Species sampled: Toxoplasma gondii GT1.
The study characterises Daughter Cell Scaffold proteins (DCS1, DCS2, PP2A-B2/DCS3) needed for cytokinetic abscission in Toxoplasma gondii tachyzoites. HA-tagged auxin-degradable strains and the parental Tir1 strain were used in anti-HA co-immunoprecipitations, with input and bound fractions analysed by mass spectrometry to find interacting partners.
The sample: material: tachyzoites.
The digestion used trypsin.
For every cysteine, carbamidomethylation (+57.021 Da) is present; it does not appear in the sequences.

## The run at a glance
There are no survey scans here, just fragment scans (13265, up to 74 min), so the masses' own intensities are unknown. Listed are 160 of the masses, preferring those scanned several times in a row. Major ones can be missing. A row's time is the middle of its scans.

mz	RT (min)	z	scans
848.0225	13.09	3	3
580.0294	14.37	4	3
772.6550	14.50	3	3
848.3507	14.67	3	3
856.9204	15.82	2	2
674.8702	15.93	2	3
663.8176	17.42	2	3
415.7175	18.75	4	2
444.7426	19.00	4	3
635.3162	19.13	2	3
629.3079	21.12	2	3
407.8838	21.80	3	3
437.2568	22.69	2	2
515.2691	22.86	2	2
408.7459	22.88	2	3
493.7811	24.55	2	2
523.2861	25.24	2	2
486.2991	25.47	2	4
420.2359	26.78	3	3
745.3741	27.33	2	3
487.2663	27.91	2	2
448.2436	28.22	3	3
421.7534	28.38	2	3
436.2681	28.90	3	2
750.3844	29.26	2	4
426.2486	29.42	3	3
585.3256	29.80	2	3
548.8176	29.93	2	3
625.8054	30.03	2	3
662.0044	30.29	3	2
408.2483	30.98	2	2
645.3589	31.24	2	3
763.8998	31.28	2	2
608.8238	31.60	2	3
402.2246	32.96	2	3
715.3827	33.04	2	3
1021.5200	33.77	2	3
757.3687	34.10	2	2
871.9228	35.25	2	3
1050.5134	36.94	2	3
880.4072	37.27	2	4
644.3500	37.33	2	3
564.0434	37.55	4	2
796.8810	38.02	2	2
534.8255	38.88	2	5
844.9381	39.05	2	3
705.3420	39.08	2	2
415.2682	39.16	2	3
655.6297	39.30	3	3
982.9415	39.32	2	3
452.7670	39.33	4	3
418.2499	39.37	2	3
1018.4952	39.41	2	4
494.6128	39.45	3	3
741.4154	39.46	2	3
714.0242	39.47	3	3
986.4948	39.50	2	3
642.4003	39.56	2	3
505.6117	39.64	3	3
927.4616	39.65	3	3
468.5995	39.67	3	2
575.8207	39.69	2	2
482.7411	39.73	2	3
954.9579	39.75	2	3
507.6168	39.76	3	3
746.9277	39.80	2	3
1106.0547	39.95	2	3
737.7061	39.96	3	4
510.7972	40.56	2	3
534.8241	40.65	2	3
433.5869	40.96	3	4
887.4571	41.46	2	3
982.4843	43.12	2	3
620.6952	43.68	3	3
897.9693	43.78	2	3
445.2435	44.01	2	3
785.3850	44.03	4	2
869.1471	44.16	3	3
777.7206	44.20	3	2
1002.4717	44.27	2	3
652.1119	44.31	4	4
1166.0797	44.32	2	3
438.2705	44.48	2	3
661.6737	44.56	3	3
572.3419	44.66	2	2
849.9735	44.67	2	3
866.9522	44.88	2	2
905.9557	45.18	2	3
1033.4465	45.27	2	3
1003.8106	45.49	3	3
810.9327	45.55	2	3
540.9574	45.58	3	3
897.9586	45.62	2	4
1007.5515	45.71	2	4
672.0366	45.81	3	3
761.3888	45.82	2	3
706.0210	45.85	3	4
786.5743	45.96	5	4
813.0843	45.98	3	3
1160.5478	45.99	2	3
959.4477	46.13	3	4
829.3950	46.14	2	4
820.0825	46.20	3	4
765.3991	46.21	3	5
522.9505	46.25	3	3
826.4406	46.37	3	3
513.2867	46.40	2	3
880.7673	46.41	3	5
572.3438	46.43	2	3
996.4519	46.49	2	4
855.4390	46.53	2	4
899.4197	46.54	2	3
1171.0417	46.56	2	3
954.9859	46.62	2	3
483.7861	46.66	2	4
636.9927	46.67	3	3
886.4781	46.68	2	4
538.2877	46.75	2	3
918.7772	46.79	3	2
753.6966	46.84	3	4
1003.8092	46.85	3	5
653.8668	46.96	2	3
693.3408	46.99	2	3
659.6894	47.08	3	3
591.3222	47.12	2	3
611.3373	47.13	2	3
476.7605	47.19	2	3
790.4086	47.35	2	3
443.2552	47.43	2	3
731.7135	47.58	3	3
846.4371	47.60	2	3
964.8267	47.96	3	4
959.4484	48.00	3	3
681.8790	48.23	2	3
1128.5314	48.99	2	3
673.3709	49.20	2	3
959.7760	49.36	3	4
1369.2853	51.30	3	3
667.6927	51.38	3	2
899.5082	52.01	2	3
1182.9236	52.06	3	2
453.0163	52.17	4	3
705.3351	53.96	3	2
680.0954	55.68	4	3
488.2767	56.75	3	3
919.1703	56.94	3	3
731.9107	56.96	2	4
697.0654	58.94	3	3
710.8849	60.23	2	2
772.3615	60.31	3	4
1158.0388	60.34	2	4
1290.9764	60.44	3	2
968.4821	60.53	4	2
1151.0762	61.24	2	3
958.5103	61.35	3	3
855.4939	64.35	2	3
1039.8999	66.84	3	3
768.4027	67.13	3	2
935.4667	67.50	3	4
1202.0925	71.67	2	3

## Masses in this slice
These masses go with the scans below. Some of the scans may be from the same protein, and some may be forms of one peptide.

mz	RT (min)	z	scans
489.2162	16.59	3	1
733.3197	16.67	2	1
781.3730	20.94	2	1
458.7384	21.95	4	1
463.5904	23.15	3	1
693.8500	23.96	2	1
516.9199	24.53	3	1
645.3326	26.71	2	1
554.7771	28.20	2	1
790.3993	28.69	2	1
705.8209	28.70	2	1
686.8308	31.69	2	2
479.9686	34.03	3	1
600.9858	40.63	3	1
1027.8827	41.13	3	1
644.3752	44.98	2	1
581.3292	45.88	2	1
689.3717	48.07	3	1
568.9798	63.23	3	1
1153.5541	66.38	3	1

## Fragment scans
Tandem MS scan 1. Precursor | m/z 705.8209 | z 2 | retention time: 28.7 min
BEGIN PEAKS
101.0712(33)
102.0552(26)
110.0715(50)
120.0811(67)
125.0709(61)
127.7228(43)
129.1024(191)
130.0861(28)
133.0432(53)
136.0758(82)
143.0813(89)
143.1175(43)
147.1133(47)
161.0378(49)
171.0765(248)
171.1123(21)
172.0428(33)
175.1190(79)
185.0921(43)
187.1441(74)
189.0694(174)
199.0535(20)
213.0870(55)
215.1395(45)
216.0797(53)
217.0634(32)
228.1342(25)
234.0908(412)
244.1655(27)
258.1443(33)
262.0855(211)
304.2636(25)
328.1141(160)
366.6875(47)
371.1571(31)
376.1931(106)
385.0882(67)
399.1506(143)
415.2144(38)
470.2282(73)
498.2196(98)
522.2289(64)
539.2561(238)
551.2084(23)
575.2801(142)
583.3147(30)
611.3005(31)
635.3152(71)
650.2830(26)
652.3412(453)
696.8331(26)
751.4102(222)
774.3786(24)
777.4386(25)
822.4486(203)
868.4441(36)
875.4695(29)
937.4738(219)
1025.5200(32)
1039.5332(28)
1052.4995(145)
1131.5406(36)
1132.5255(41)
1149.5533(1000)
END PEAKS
Assignments:
175.1190,y_1 +R
376.1931,y_3 +SN
539.2561,y_4 +Y
652.3412,y_5 +L
751.4102,y_6 +V
822.4486,y_7 +A
937.4738,y_8 +D
1052.4995,y_9 +D
1149.5533,y_10 +P
575.2801,y_10++
262.0855,b_2 +CT
522.2289,y_4-NH3
635.3152,y_5-NH3
1131.5406,y_10-H2O
1132.5255,y_10-NH3
133.0432,a_1
234.0908,a_2
143.1175,int AV-CO
171.1123,int AV
185.0921,int PD-CO
213.0870,int PD
328.1141,int PDD
399.1506,int PDDA
498.2196,int PDDAV
611.3005,int PDDAVL
136.0758,imm Y
First choice: CTPDDAVLYSNR (0.99)
Source protein: Hsp70-Hsp90 organising protein (TGGT1_252220, S7VVZ4)

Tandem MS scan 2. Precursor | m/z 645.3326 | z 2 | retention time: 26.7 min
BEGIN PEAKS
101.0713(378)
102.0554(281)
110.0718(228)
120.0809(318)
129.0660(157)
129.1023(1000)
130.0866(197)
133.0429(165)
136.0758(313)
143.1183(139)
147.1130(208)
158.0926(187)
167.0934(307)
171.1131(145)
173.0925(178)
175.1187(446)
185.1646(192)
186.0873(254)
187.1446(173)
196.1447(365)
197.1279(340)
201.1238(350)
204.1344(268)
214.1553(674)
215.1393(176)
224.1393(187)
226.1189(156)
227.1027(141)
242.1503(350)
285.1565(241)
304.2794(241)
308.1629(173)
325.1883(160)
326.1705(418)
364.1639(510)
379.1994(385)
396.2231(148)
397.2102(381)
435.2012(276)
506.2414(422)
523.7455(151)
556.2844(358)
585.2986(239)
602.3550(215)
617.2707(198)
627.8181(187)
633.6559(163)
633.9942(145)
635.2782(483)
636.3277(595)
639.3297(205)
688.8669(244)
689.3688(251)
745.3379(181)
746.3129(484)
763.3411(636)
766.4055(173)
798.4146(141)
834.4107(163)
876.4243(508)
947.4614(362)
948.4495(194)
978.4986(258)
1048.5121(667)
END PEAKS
Assignments:
147.1130,y_1 +K
204.1344,y_2 +G
364.1639,y_3 +C
435.2012,y_4 +A
506.2414,y_5 +A
635.2782,y_6 +E
763.3411,y_7 +Q
876.4243,y_8 +I
947.4614,y_9 +A
1048.5121,y_10 +T
242.1503,b_2 +QL
129.1023,y_1-H2O
130.0866,y_1-NH3
617.2707,y_6-H2O
746.3129,y_7-NH3
224.1393,b_2-H2O
325.1883,b_3-H2O
326.1705,b_3-NH3
396.2231,b_4-H2O
397.2102,b_4-NH3
766.4055,b_7-H2O
101.0713,a_1
214.1553,a_2
636.3277,parent-H2O++
173.0925,int TA
187.1446,int LT-CO
197.1279,int LT-H2O
215.1393,int LT
102.0554,imm E
133.0429,imm C(cam)
First choice: QLTAIQEAACGK (0.99)
Source protein: Signal peptidase (TGGT1_214090, S7W5I3)

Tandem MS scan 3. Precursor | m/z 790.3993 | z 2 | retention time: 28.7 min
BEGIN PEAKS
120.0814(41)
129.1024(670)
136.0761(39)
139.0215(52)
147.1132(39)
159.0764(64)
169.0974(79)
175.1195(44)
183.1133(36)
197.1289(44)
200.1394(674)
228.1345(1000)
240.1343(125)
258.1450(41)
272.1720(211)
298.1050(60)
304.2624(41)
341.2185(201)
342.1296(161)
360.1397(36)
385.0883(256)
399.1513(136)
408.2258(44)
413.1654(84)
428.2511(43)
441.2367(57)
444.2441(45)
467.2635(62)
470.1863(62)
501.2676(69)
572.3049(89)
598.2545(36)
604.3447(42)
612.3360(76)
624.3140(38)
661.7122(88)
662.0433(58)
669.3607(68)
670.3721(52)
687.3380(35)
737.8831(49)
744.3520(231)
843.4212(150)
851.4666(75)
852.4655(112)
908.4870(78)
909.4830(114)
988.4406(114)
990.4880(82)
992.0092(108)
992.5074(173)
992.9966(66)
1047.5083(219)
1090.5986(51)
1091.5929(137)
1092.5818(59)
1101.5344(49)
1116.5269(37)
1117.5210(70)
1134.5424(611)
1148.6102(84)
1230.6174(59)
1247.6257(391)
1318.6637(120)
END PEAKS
Assignments: no ion series assigned
First choice: not identified

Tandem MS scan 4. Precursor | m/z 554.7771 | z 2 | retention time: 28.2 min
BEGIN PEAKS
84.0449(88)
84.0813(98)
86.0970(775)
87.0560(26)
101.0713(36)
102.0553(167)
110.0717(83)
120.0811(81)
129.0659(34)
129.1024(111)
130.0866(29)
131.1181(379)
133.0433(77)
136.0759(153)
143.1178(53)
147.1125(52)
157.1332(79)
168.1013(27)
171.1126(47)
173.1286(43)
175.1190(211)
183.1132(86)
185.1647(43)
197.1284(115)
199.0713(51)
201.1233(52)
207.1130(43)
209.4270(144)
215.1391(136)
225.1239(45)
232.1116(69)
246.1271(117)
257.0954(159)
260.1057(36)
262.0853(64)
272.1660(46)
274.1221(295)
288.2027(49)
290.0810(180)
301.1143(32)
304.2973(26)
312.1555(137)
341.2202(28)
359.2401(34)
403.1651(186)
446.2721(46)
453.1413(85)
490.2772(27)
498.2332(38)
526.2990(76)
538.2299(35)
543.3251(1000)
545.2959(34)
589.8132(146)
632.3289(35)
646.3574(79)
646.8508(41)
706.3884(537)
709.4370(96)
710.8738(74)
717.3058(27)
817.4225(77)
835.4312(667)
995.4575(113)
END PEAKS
Assignments:
175.1190,y_1 +R
288.2027,y_2 +L
359.2401,y_3 +A
446.2721,y_4 +S
543.3251,y_5 +P
272.1660,y_5++
706.3884,y_6 +Y
835.4312,y_7 +E
995.4575,y_8 +C
498.2332,y_8++
274.1221,b_2 +LC
403.1651,b_3 +E
526.2990,y_5-NH3
817.4225,y_7-H2O
246.1271,a_2
262.0853,int CE-CO
290.0810,int CE
453.1413,int CEY
84.0449,imm E-H2O
86.0970,imm L/I
102.0553,imm E
133.0433,imm C(cam)
136.0759,imm Y
First choice: LCEYPSALR (0.99)
Source protein: Hsp70-Hsp90 organising protein (TGGT1_252220, S7VVZ4)

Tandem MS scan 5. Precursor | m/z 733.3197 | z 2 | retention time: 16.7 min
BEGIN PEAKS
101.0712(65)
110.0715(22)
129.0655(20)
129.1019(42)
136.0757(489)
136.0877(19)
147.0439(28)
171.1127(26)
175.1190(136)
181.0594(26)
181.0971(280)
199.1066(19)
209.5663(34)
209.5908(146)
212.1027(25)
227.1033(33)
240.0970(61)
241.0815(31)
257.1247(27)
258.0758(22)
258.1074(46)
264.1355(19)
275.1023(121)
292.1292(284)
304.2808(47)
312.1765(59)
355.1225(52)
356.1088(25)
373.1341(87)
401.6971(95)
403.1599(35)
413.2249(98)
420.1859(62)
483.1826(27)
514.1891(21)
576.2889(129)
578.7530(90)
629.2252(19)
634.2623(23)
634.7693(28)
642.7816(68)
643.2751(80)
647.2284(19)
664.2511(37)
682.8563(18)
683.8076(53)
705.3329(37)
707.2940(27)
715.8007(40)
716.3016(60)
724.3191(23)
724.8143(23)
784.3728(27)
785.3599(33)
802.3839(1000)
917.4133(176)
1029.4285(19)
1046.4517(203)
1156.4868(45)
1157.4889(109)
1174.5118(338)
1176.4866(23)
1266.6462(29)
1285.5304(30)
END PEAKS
Assignments:
175.1190,y_1 +R
312.1765,y_2 +H
413.2249,y_3 +T
576.2889,y_4 +Y
705.3329,y_5 +E
802.3839,y_6 +P
401.6971,y_6++
917.4133,y_7 +D
1046.4517,y_8 +E
1174.5118,y_9 +Q
292.1292,b_2 +YQ
420.1859,b_3 +Q
664.2511,b_5 +ED
784.3728,y_6-H2O
785.3599,y_6-NH3
1029.4285,y_8-NH3
1157.4889,y_9-NH3
578.7530,y_9-H2O++
1285.5304,y_10-NH3
642.7816,y_10-H2O++
643.2751,y_10-NH3++
275.1023,b_2-NH3
403.1599,b_3-NH3
647.2284,b_5-NH3
264.1355,a_2
724.3191,parent-H2O++
724.8143,parent-NH3++
199.1066,int PE-CO
227.1033,int PE
240.0970,int QE-H2O
257.1247,int QQ
258.1074,int QE
355.1225,int QED-H2O
373.1341,int QED
101.0712,imm Q
110.0715,imm H
136.0757,imm Y
First choice: YQQEDPEYTHR (0.99)
Source protein: Hsp70-Hsp90 organising protein (TGGT1_252220, S7VVZ4)

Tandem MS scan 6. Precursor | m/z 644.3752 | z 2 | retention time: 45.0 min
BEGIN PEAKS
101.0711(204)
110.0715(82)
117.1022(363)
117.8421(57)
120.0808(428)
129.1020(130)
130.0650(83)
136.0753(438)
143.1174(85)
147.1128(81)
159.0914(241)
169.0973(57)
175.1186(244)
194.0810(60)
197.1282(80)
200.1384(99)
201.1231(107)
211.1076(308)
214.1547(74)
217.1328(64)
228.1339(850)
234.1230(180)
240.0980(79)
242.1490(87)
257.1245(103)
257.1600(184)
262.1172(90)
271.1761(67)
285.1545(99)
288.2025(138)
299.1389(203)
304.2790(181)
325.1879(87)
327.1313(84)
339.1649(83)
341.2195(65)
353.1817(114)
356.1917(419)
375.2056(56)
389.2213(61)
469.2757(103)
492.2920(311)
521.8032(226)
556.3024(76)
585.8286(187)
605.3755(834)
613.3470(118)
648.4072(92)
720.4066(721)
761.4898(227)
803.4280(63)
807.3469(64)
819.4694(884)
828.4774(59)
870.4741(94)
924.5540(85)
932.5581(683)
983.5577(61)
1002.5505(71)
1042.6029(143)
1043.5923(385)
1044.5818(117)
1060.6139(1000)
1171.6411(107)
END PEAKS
Assignments:
175.1186,y_1 +R
288.2025,y_2 +L
492.2920,y_4 +GF
605.3755,y_5 +L
720.4066,y_6 +D
819.4694,y_7 +V
932.5581,y_8 +L
1060.6139,y_9 +Q
228.1339,b_2 +VQ
356.1917,b_3 +Q
469.2757,b_4 +L
271.1761,y_2-NH3
1042.6029,y_9-H2O
1043.5923,y_9-NH3
521.8032,y_9-H2O++
1171.6411,y_10-NH3
585.8286,y_10-H2O++
211.1076,b_2-NH3
339.1649,b_3-NH3
200.1384,a_2
214.1547,int QL-CO
242.1490,int QL
257.1245,int QQ
341.2195,int QLV
101.0711,imm Q
120.0808,imm F
First choice: VQQLVDLGFLR (0.99)
Source protein: Ubiquitin family protein (TGGT1_304680, S7W9N7)

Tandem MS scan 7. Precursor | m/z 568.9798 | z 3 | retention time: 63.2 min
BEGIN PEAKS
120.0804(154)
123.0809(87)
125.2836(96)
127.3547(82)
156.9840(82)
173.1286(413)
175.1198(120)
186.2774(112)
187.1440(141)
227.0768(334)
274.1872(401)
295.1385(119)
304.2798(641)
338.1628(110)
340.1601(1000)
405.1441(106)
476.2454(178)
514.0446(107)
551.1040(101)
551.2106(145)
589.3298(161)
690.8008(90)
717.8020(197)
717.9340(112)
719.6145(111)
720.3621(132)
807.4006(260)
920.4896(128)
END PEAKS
Assignments:
175.1198,y_1 +R
274.1872,y_2 +V
476.2454,y_4 +SD
589.3298,y_5 +I
720.3621,y_6 +M
807.4006,y_7 +S
920.4896,y_8 +L
173.1286,a_2
First choice: SITLAEVALSMISDVR (0.90)
Source protein: Signal peptidase (TGGT1_214090, S7W5I3)

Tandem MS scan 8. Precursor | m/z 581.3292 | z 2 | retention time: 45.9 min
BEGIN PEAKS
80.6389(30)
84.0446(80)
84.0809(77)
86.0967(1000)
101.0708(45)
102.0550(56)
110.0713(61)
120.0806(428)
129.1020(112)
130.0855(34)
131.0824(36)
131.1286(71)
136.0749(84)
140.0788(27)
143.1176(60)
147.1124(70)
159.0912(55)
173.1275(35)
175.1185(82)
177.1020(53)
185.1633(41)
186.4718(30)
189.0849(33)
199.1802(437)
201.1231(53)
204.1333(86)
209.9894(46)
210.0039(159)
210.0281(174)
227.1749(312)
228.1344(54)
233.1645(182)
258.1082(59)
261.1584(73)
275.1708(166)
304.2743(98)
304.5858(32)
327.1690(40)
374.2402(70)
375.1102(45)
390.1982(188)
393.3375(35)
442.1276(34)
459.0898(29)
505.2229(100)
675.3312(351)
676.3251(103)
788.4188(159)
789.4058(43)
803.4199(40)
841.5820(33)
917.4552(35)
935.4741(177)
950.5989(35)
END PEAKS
Assignments: no ion series assigned
First choice: none found

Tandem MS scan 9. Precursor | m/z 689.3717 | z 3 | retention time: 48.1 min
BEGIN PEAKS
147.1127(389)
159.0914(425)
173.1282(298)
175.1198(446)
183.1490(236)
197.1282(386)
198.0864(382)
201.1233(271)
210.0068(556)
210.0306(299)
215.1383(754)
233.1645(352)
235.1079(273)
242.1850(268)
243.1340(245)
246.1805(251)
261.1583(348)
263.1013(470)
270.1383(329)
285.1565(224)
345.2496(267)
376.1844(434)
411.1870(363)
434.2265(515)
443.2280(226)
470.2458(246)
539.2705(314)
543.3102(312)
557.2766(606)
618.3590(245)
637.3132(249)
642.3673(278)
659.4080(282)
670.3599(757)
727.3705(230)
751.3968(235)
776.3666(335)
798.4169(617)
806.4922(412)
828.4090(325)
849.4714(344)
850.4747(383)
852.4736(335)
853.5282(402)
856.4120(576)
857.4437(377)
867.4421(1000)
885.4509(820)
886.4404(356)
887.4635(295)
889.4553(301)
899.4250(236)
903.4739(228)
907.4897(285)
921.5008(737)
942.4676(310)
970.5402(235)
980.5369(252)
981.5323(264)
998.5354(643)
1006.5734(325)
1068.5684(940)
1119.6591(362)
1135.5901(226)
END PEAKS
Assignments:
147.1127,y_1 +K
246.1805,y_2 +V
345.2496,y_3 +V
173.1282,y_3++
659.4080,y_6 +SNI
921.5008,y_8 +DF
1068.5684,y_9 +F
470.2458,b_4
557.2766,b_5 +S
670.3599,b_6 +L
798.4169,b_7 +Q
885.4509,b_8 +S
443.2280,b_8++
998.5354,b_9 +L
539.2705,b_5-H2O
270.1383,b_5-H2O++
867.4421,b_8-H2O
434.2265,b_8-H2O++
642.3673,a_6
970.5402,a_9
201.1233,int SL
233.1645,int LF-CO
235.1079,int FS
261.1583,int LF
263.1013,int FD
376.1844,int LFD
First choice: RGQQSLQSLFDFSNIVVK (0.99)
Source protein: Ubiquitin family protein (TGGT1_304680, S7W9N7)

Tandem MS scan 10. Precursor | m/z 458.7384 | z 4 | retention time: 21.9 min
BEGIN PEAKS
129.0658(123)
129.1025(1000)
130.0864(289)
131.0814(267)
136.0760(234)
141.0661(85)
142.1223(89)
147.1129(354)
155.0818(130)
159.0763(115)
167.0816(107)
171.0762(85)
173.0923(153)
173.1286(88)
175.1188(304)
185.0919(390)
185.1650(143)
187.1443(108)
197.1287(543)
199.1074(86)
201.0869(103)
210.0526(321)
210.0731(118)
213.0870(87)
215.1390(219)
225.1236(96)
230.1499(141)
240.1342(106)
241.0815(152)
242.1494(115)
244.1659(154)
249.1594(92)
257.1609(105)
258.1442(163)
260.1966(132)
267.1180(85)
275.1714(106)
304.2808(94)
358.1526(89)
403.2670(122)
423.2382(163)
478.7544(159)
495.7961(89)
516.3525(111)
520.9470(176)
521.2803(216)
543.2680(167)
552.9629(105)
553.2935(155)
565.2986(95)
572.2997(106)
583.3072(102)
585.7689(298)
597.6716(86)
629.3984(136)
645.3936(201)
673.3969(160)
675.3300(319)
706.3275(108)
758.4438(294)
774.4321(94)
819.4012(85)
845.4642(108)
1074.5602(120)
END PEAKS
Assignments:
147.1129,y_1 +K
275.1714,y_2 +Q
403.2670,y_3 +K
516.3525,y_4 +L
645.3936,y_5 +E
774.4321,y_6 +E
845.4642,y_7 +A
423.2382,y_7++
129.1025,y_1-H2O
130.0864,y_1-NH3
257.1609,y_2-H2O
258.1442,y_2-NH3
478.7544,y_8-H2O++
225.1236,b_2-H2O
583.3072,b_5-H2O
585.7689,b_10-NH3++
706.3275,b_12-H2O++
215.1390,a_2
First choice: ELTKEEQEAEELKQK (0.99)
Source protein: Hsp70-Hsp90 organising protein (TGGT1_252220, S7VVZ4)

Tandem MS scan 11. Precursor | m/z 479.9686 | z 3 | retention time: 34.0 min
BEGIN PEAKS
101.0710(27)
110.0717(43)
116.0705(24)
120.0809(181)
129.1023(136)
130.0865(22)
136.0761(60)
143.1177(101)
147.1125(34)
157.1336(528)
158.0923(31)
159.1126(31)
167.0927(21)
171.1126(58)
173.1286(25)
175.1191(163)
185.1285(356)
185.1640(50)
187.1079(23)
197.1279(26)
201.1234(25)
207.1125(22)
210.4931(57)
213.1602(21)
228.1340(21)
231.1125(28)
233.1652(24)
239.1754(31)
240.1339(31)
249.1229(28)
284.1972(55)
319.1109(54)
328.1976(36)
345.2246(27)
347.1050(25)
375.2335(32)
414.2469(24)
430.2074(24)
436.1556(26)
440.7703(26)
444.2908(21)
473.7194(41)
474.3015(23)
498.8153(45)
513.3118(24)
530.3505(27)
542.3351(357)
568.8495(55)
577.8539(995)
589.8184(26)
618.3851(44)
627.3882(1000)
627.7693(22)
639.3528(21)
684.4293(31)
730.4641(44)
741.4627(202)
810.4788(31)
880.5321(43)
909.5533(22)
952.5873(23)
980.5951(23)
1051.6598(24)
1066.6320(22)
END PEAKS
Assignments:
175.1191,y_1 +R
345.2246,y_3 +GL
444.2908,y_4 +V
741.4627,y_7 +PSI
498.8153,y_9++ +VR
542.3351,y_10++ +S
577.8539,y_11++ +A
627.3882,y_12++ +V
185.1285,b_2 +AL
284.1972,b_3 +V
158.0923,y_1-NH3
328.1976,y_3-NH3
880.5321,y_8-NH3
440.7703,y_8-NH3++
1066.6320,y_10-NH3
568.8495,y_11-H2O++
618.3851,y_12-H2O++
157.1336,a_2
143.1177,int VA-CO
159.1126,int SV-CO
171.1126,int VA
173.1286,int SI-CO
185.1640,int LV-CO
187.1079,int SV
201.1234,int SI
213.1602,int LV
414.2469,int ASVR
First choice: ALVASVRPSIVGLR (0.99)
Source protein: Signal peptidase (TGGT1_214090, S7W5I3)

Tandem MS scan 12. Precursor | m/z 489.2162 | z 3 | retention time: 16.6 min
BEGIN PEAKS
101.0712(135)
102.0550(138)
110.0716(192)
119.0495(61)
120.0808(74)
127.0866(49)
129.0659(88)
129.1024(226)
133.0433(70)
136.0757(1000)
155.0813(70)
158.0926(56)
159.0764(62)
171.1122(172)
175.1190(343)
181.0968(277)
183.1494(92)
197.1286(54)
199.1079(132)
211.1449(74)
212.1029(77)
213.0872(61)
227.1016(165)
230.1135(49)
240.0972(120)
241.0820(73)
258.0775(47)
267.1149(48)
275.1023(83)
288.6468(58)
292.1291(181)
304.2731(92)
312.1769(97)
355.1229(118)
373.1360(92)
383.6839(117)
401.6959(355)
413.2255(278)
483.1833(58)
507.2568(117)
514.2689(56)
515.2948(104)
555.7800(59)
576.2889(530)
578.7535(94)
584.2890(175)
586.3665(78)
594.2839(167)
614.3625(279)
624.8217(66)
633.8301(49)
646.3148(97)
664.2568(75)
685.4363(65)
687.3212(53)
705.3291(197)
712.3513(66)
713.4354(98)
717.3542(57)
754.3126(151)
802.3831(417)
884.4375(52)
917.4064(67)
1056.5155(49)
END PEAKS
The same neutral mass as scan 5, in a different charge state and at about the same time. Recurring here: that scan's y_1, y_2, y_3, y_4, y_5, y_6, y_6++ and y_7.
Assignments:
175.1190,y_1 +R
312.1769,y_2 +H
413.2255,y_3 +T
576.2889,y_4 +Y
288.6468,y_4++
705.3291,y_5 +E
802.3831,y_6 +P
401.6959,y_6++
917.4064,y_7 +D
292.1291,b_2 +YQ
664.2568,b_5 +QED
158.0926,y_1-NH3
687.3212,y_5-H2O
578.7535,y_9-H2O++
275.1023,b_2-NH3
199.1079,int PE-CO
213.0872,int DP
227.1016,int PE
355.1229,int QED-H2O
373.1360,int QED
101.0712,imm Q
102.0550,imm E
110.0716,imm H
136.0757,imm Y
First choice: YQQEDPEYTHR (0.99)
Source protein: Hsp70-Hsp90 organising protein (TGGT1_252220, S7VVZ4)

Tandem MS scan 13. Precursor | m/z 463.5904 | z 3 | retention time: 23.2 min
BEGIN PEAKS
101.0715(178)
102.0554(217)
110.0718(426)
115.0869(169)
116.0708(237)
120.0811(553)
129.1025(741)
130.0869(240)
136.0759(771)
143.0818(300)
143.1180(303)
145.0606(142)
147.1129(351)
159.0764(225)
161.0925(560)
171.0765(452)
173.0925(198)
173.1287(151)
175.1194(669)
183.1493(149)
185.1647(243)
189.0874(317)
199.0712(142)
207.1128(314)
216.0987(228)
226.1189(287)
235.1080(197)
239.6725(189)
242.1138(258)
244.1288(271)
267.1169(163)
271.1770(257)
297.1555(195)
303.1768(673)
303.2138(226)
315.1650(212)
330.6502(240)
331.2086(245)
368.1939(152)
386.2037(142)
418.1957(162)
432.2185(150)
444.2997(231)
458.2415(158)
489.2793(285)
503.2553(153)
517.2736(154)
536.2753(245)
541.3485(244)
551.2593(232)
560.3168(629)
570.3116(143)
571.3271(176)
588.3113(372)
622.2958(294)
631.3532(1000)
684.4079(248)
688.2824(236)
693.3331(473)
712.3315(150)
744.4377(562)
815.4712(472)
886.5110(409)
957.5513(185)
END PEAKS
Assignments:
147.1129,y_1 +K
303.2138,y_2 +R
489.2793,y_4 +AD
560.3168,y_5 +A
631.3532,y_6 +A
744.4377,y_7 +L
815.4712,y_8 +A
886.5110,y_9 +A
957.5513,y_10 +A
189.0874,b_2 +TS
129.1025,y_1-H2O
130.0869,y_1-NH3
171.0765,b_2-H2O
242.1138,b_3-H2O
161.0925,a_2
226.1189,int AAT-H2O
244.1288,int AAT
315.1650,int AATA
First choice: TSAATAAALAAADRK (0.99)
Source protein: Signal peptidase (TGGT1_214090, S7W5I3)

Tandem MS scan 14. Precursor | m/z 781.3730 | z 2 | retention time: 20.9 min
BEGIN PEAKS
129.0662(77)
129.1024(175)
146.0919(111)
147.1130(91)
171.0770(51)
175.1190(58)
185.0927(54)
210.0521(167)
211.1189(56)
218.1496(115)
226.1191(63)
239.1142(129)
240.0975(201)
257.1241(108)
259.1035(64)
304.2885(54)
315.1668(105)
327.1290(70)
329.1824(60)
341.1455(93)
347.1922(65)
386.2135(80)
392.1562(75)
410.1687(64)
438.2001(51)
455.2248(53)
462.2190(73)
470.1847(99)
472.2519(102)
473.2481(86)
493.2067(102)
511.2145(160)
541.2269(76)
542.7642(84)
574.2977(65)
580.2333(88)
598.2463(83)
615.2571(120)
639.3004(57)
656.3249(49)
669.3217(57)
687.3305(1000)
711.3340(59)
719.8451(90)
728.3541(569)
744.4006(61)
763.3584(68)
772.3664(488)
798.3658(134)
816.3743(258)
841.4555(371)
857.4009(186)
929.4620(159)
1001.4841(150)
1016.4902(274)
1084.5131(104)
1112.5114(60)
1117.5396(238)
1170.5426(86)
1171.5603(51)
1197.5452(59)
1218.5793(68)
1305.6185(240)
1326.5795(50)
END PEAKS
Assignments:
147.1130,y_1 +K
218.1496,y_2 +A
347.1922,y_3 +E
462.2190,y_4 +D
687.3305,y_6 +PQ
816.3743,y_7 +E
929.4620,y_8 +L
1016.4902,y_9 +S
1117.5396,y_10 +T
1218.5793,y_11 +T
1305.6185,y_12 +S
257.1241,b_2 +QQ
129.1024,y_1-H2O
329.1824,y_3-H2O
669.3217,y_6-H2O
798.3658,y_7-H2O
239.1142,b_2-H2O
240.0975,b_2-NH3
327.1290,b_3-NH3
728.3541,b_7-H2O
857.4009,b_8-H2O
1197.5452,b_11-H2O
1326.5795,b_12-H2O
772.3664,parent-H2O++
226.1191,int PQ
341.1455,int PQD
470.1847,int EPQD
541.2269,int PQDEA
First choice: QQSTTSLEPQDEAK (0.99)
Source protein: Ubiquitin family protein (TGGT1_304680, S7W9N7)

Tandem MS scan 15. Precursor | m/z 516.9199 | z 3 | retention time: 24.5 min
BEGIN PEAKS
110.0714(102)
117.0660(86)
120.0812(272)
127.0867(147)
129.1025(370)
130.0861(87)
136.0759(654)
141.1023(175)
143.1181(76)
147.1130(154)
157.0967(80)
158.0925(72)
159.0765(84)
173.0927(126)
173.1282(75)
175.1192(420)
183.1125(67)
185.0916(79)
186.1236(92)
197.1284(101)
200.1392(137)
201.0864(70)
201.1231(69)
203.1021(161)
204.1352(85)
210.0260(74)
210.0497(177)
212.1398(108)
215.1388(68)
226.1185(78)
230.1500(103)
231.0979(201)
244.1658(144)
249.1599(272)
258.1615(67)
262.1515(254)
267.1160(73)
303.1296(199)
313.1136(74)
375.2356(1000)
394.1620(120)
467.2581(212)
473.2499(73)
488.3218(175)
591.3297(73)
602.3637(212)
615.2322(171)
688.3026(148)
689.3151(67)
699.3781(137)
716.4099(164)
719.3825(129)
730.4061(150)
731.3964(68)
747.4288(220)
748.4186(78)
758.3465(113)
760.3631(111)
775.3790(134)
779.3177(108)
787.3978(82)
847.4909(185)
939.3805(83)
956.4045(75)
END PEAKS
Assignments: no ion series assigned
First choice: none found

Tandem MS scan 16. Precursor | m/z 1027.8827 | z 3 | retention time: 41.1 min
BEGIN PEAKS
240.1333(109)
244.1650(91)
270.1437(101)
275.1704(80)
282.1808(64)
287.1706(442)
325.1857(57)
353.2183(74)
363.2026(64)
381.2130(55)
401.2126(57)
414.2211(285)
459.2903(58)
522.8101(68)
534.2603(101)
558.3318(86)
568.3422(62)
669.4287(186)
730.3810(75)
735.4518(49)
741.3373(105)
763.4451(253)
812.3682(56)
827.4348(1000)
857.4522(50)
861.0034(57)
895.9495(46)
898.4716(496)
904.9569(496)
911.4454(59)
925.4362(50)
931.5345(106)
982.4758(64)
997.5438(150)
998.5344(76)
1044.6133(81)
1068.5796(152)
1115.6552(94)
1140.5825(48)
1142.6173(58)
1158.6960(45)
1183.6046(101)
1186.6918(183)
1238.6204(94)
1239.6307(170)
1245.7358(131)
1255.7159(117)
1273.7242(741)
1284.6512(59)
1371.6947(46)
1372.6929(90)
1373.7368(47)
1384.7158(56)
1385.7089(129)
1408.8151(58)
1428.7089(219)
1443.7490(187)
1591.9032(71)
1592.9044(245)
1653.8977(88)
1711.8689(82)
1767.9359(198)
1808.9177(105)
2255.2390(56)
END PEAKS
Assignments:
534.2603,y_6
730.3810,y_8 +PV
827.4348,y_9 +P
414.2211,y_9++
898.4716,y_10 +A
997.5438,y_11 +V
1068.5796,y_12 +A
1183.6046,y_13 +D
1284.6512,y_14 +T
1371.6947,y_15 +S
1428.7089,y_16 +G
1711.8689,y_19 +PSV
1808.9177,y_20 +P
904.9569,y_20++
763.4451,b_7
931.5345,b_9 +PA
1044.6133,b_10 +L
522.8101,b_10++
1115.6552,b_11 +A
558.3318,b_11++
1186.6918,b_12 +A
1273.7242,b_13 +S
895.9495,y_20-H2O++
240.1333,b_4-NH3++
1255.7159,b_13-H2O
998.5344,b_21-H2O++
735.4518,a_7
1158.6960,a_12
1245.7358,a_13
282.1808,int PAL
353.2183,int PALA
381.2130,int PPSV
First choice: RLPEAPVPALAASPPSVGSTDAVAPPVSGASGR (0.99)
Source protein: Ubiquitin family protein (TGGT1_304680, S7W9N7)

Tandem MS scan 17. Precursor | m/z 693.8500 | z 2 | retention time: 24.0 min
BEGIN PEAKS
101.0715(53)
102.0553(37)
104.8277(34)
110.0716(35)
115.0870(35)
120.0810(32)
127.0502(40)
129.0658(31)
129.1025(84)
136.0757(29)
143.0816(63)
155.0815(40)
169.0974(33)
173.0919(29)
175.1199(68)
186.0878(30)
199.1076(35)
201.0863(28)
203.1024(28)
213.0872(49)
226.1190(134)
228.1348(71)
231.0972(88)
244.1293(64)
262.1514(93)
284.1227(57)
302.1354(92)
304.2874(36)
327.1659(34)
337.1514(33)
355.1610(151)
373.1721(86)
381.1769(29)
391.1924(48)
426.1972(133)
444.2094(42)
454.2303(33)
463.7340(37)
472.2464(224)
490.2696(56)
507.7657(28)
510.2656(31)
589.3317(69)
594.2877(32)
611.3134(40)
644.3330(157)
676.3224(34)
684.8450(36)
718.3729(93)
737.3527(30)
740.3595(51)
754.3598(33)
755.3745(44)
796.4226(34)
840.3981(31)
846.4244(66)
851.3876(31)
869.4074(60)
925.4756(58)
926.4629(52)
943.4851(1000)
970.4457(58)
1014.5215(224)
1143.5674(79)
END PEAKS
Assignments:
175.1199,y_1 +R
262.1514,y_2 +S
391.1924,y_3 +E
589.3317,y_5 +VV
718.3729,y_6 +E
846.4244,y_7 +Q
943.4851,y_8 +P
472.2464,y_8++
1014.5215,y_9 +A
507.7657,y_9++
1143.5674,y_10 +E
143.0816,b_2 +AA
244.1293,b_3 +T
373.1721,b_4 +E
444.2094,b_5 +A
925.4756,y_8-H2O
926.4629,y_8-NH3
463.7340,y_8-NH3++
226.1190,b_3-H2O
355.1610,b_4-H2O
426.1972,b_5-H2O
115.0870,a_2
684.8450,parent-H2O++
155.0815,int AT-H2O
169.0974,int AP
173.0919,int AT
201.0863,int EA
203.1024,int TE-CO
213.0872,int TE-H2O
231.0972,int TE
284.1227,int ATE-H2O
302.1354,int ATE
454.2303,int PQEV
101.0715,imm Q
102.0553,imm E
First choice: AATEAPQEVVESR (0.99)
Source protein: Signal peptidase (TGGT1_214090, S7W5I3)

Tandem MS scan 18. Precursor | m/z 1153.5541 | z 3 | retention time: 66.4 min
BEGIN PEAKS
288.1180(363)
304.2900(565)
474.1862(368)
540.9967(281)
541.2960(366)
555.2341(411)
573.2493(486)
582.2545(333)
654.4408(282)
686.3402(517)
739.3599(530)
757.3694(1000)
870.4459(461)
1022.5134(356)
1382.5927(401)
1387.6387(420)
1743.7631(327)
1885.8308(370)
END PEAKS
Assignments:
288.1180,b_3 +TDA
573.2493,b_6 +VDA
757.3694,b_8 +LA
870.4459,b_9 +I
555.2341,b_6-H2O
739.3599,b_8-H2O
First choice: TDAVDALAIAGGNVEAAATFLFNQQQHDQENLS (0.60)
Source protein: Ubiquitin family protein (TGGT1_304680, S7W9N7), if the peptide is right

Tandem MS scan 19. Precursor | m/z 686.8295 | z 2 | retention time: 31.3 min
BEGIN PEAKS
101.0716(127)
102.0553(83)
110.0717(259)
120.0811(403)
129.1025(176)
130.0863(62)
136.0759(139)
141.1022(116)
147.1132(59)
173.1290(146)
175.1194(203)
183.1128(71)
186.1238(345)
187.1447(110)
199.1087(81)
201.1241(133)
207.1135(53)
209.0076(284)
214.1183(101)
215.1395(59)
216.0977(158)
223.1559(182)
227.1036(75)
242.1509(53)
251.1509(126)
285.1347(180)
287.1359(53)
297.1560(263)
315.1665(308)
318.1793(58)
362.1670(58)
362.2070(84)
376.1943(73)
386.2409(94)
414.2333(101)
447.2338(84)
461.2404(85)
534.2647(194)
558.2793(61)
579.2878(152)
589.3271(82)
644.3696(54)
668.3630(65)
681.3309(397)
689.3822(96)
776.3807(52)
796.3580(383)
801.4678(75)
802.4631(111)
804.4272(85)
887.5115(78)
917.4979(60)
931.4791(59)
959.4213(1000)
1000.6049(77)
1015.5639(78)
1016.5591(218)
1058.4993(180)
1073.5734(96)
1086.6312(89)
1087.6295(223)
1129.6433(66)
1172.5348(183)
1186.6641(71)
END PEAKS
Assignments:
175.1194,y_1 +R
376.1943,y_4 +GGS
447.2338,y_5 +A
534.2647,y_6 +S
681.3309,y_7 +F
796.3580,y_8 +D
959.4213,y_9 +Y
1058.4993,y_10 +V
1172.5348,y_11 +N
201.1241,b_2 +VT
315.1665,b_3 +N
414.2333,b_4 +V
183.1128,b_2-H2O
297.1560,b_3-H2O
173.1290,a_2
386.2409,a_4
186.1238,int NV-CO
214.1183,int NV
216.0977,int TN
120.0811,imm F
136.0759,imm Y
First choice: VTNVYDFSAGGSR (0.99)
Source protein: Signal peptidase (TGGT1_214090, S7W5I3)

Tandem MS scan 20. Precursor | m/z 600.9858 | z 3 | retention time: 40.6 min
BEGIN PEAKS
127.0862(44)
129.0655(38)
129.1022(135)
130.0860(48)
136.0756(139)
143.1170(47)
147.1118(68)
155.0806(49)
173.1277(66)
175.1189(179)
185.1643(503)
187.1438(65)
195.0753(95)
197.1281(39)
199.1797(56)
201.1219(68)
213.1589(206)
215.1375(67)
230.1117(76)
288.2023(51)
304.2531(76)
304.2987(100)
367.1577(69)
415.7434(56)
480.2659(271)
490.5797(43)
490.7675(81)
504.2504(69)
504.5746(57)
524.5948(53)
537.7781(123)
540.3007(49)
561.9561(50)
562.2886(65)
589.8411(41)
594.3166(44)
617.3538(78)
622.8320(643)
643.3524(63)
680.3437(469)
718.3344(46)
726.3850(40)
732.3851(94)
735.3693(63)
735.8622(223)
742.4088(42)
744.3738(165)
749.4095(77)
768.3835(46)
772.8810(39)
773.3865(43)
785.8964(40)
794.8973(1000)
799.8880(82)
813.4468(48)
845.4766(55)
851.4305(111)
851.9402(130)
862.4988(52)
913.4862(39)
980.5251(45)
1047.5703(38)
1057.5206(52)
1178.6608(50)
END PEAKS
Assignments:
175.1189,y_1 +R
415.7434,y_7++
480.2659,y_8++ +E
537.7781,y_9++ +D
594.3166,y_10++ +L
622.8320,y_11++ +G
680.3437,y_12++ +D
744.3738,y_13++ +Q
794.8973,y_14++ +T
851.4305,y_15++ +L
213.1589,b_2 +VL
643.3524,y_5-NH3
813.4468,y_7-NH3
1057.5206,y_9-NH3
735.3693,y_13-H2O++
735.8622,y_13-NH3++
785.8964,y_14-H2O++
185.1643,a_2
173.1277,int SL-CO
187.1438,int LT-CO
197.1281,int LT-H2O
201.1219,int SL
215.1375,int LT
230.1117,int TQ
First choice: VLTQDGLDEAVESLRR (0.99)
Source protein: Signal peptidase (TGGT1_214090, S7W5I3)

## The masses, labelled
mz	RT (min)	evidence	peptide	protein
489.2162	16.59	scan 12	YQQEDPEYTHR	Hsp70-Hsp90 organising protein (S7VVZ4)
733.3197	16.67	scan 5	YQQEDPEYTHR	Hsp70-Hsp90 organising protein (S7VVZ4)
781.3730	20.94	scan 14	QQSTTSLEPQDEAK	Ubiquitin family protein (S7W9N7)
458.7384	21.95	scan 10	ELTKEEQEAEELKQK	Hsp70-Hsp90 organising protein (S7VVZ4)
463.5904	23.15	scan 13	TSAATAAALAAADRK	Signal peptidase (S7W5I3)
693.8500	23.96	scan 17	AATEAPQEVVESR	Signal peptidase (S7W5I3)
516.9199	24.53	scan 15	unassigned	-
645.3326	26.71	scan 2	QLTAIQEAACGK	Signal peptidase (S7W5I3)
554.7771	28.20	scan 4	LCEYPSALR	Hsp70-Hsp90 organising protein (S7VVZ4)
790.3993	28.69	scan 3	unassigned	-
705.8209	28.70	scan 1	CTPDDAVLYSNR	Hsp70-Hsp90 organising protein (S7VVZ4)
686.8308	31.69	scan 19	VTNVYDFSAGGSR	Signal peptidase (S7W5I3)
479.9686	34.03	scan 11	ALVASVRPSIVGLR	Signal peptidase (S7W5I3)
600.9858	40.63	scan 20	VLTQDGLDEAVESLRR	Signal peptidase (S7W5I3)
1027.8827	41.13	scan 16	RLPEAPVPALAASPPSVGSTDAVAPPVSGASGR	Ubiquitin family protein (S7W9N7)
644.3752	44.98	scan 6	VQQLVDLGFLR	Ubiquitin family protein (S7W9N7)
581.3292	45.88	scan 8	unassigned	-
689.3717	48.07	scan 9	RGQQSLQSLFDFSNIVVK	Ubiquitin family protein (S7W9N7)
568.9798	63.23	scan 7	SITLAEVALSMISDVR	Signal peptidase (S7W5I3)
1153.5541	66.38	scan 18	TDAVDALAIAGGNVEAAATFLFNQQQHDQENLS (uncertain)	Ubiquitin family protein (S7W9N7), if the peptide is right

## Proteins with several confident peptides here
- Scans 1, 4, 5, 10 and 12: 4 peptides of Hsp70-Hsp90 organising protein (TGGT1_252220, S7VVZ4). These scans cover residues 36-47, 147-157, 236-250 and 426-434 of its 565 residues.
- Scans 2, 7, 11, 13, 17, 19 and 20: 7 peptides of Signal peptidase (TGGT1_214090, S7W5I3). These scans cover residues 15-41, 207-218, 261-276, 624-638, 917-929 and 1815-1830 of its 1859 residues.
- Scans 6, 9, 14 and 16: 4 peptides of Ubiquitin family protein (TGGT1_304680, S7W9N7). These scans cover residues 73-105, 116-133 and 470-494 of its 527 residues. Scan 18 may belong here too.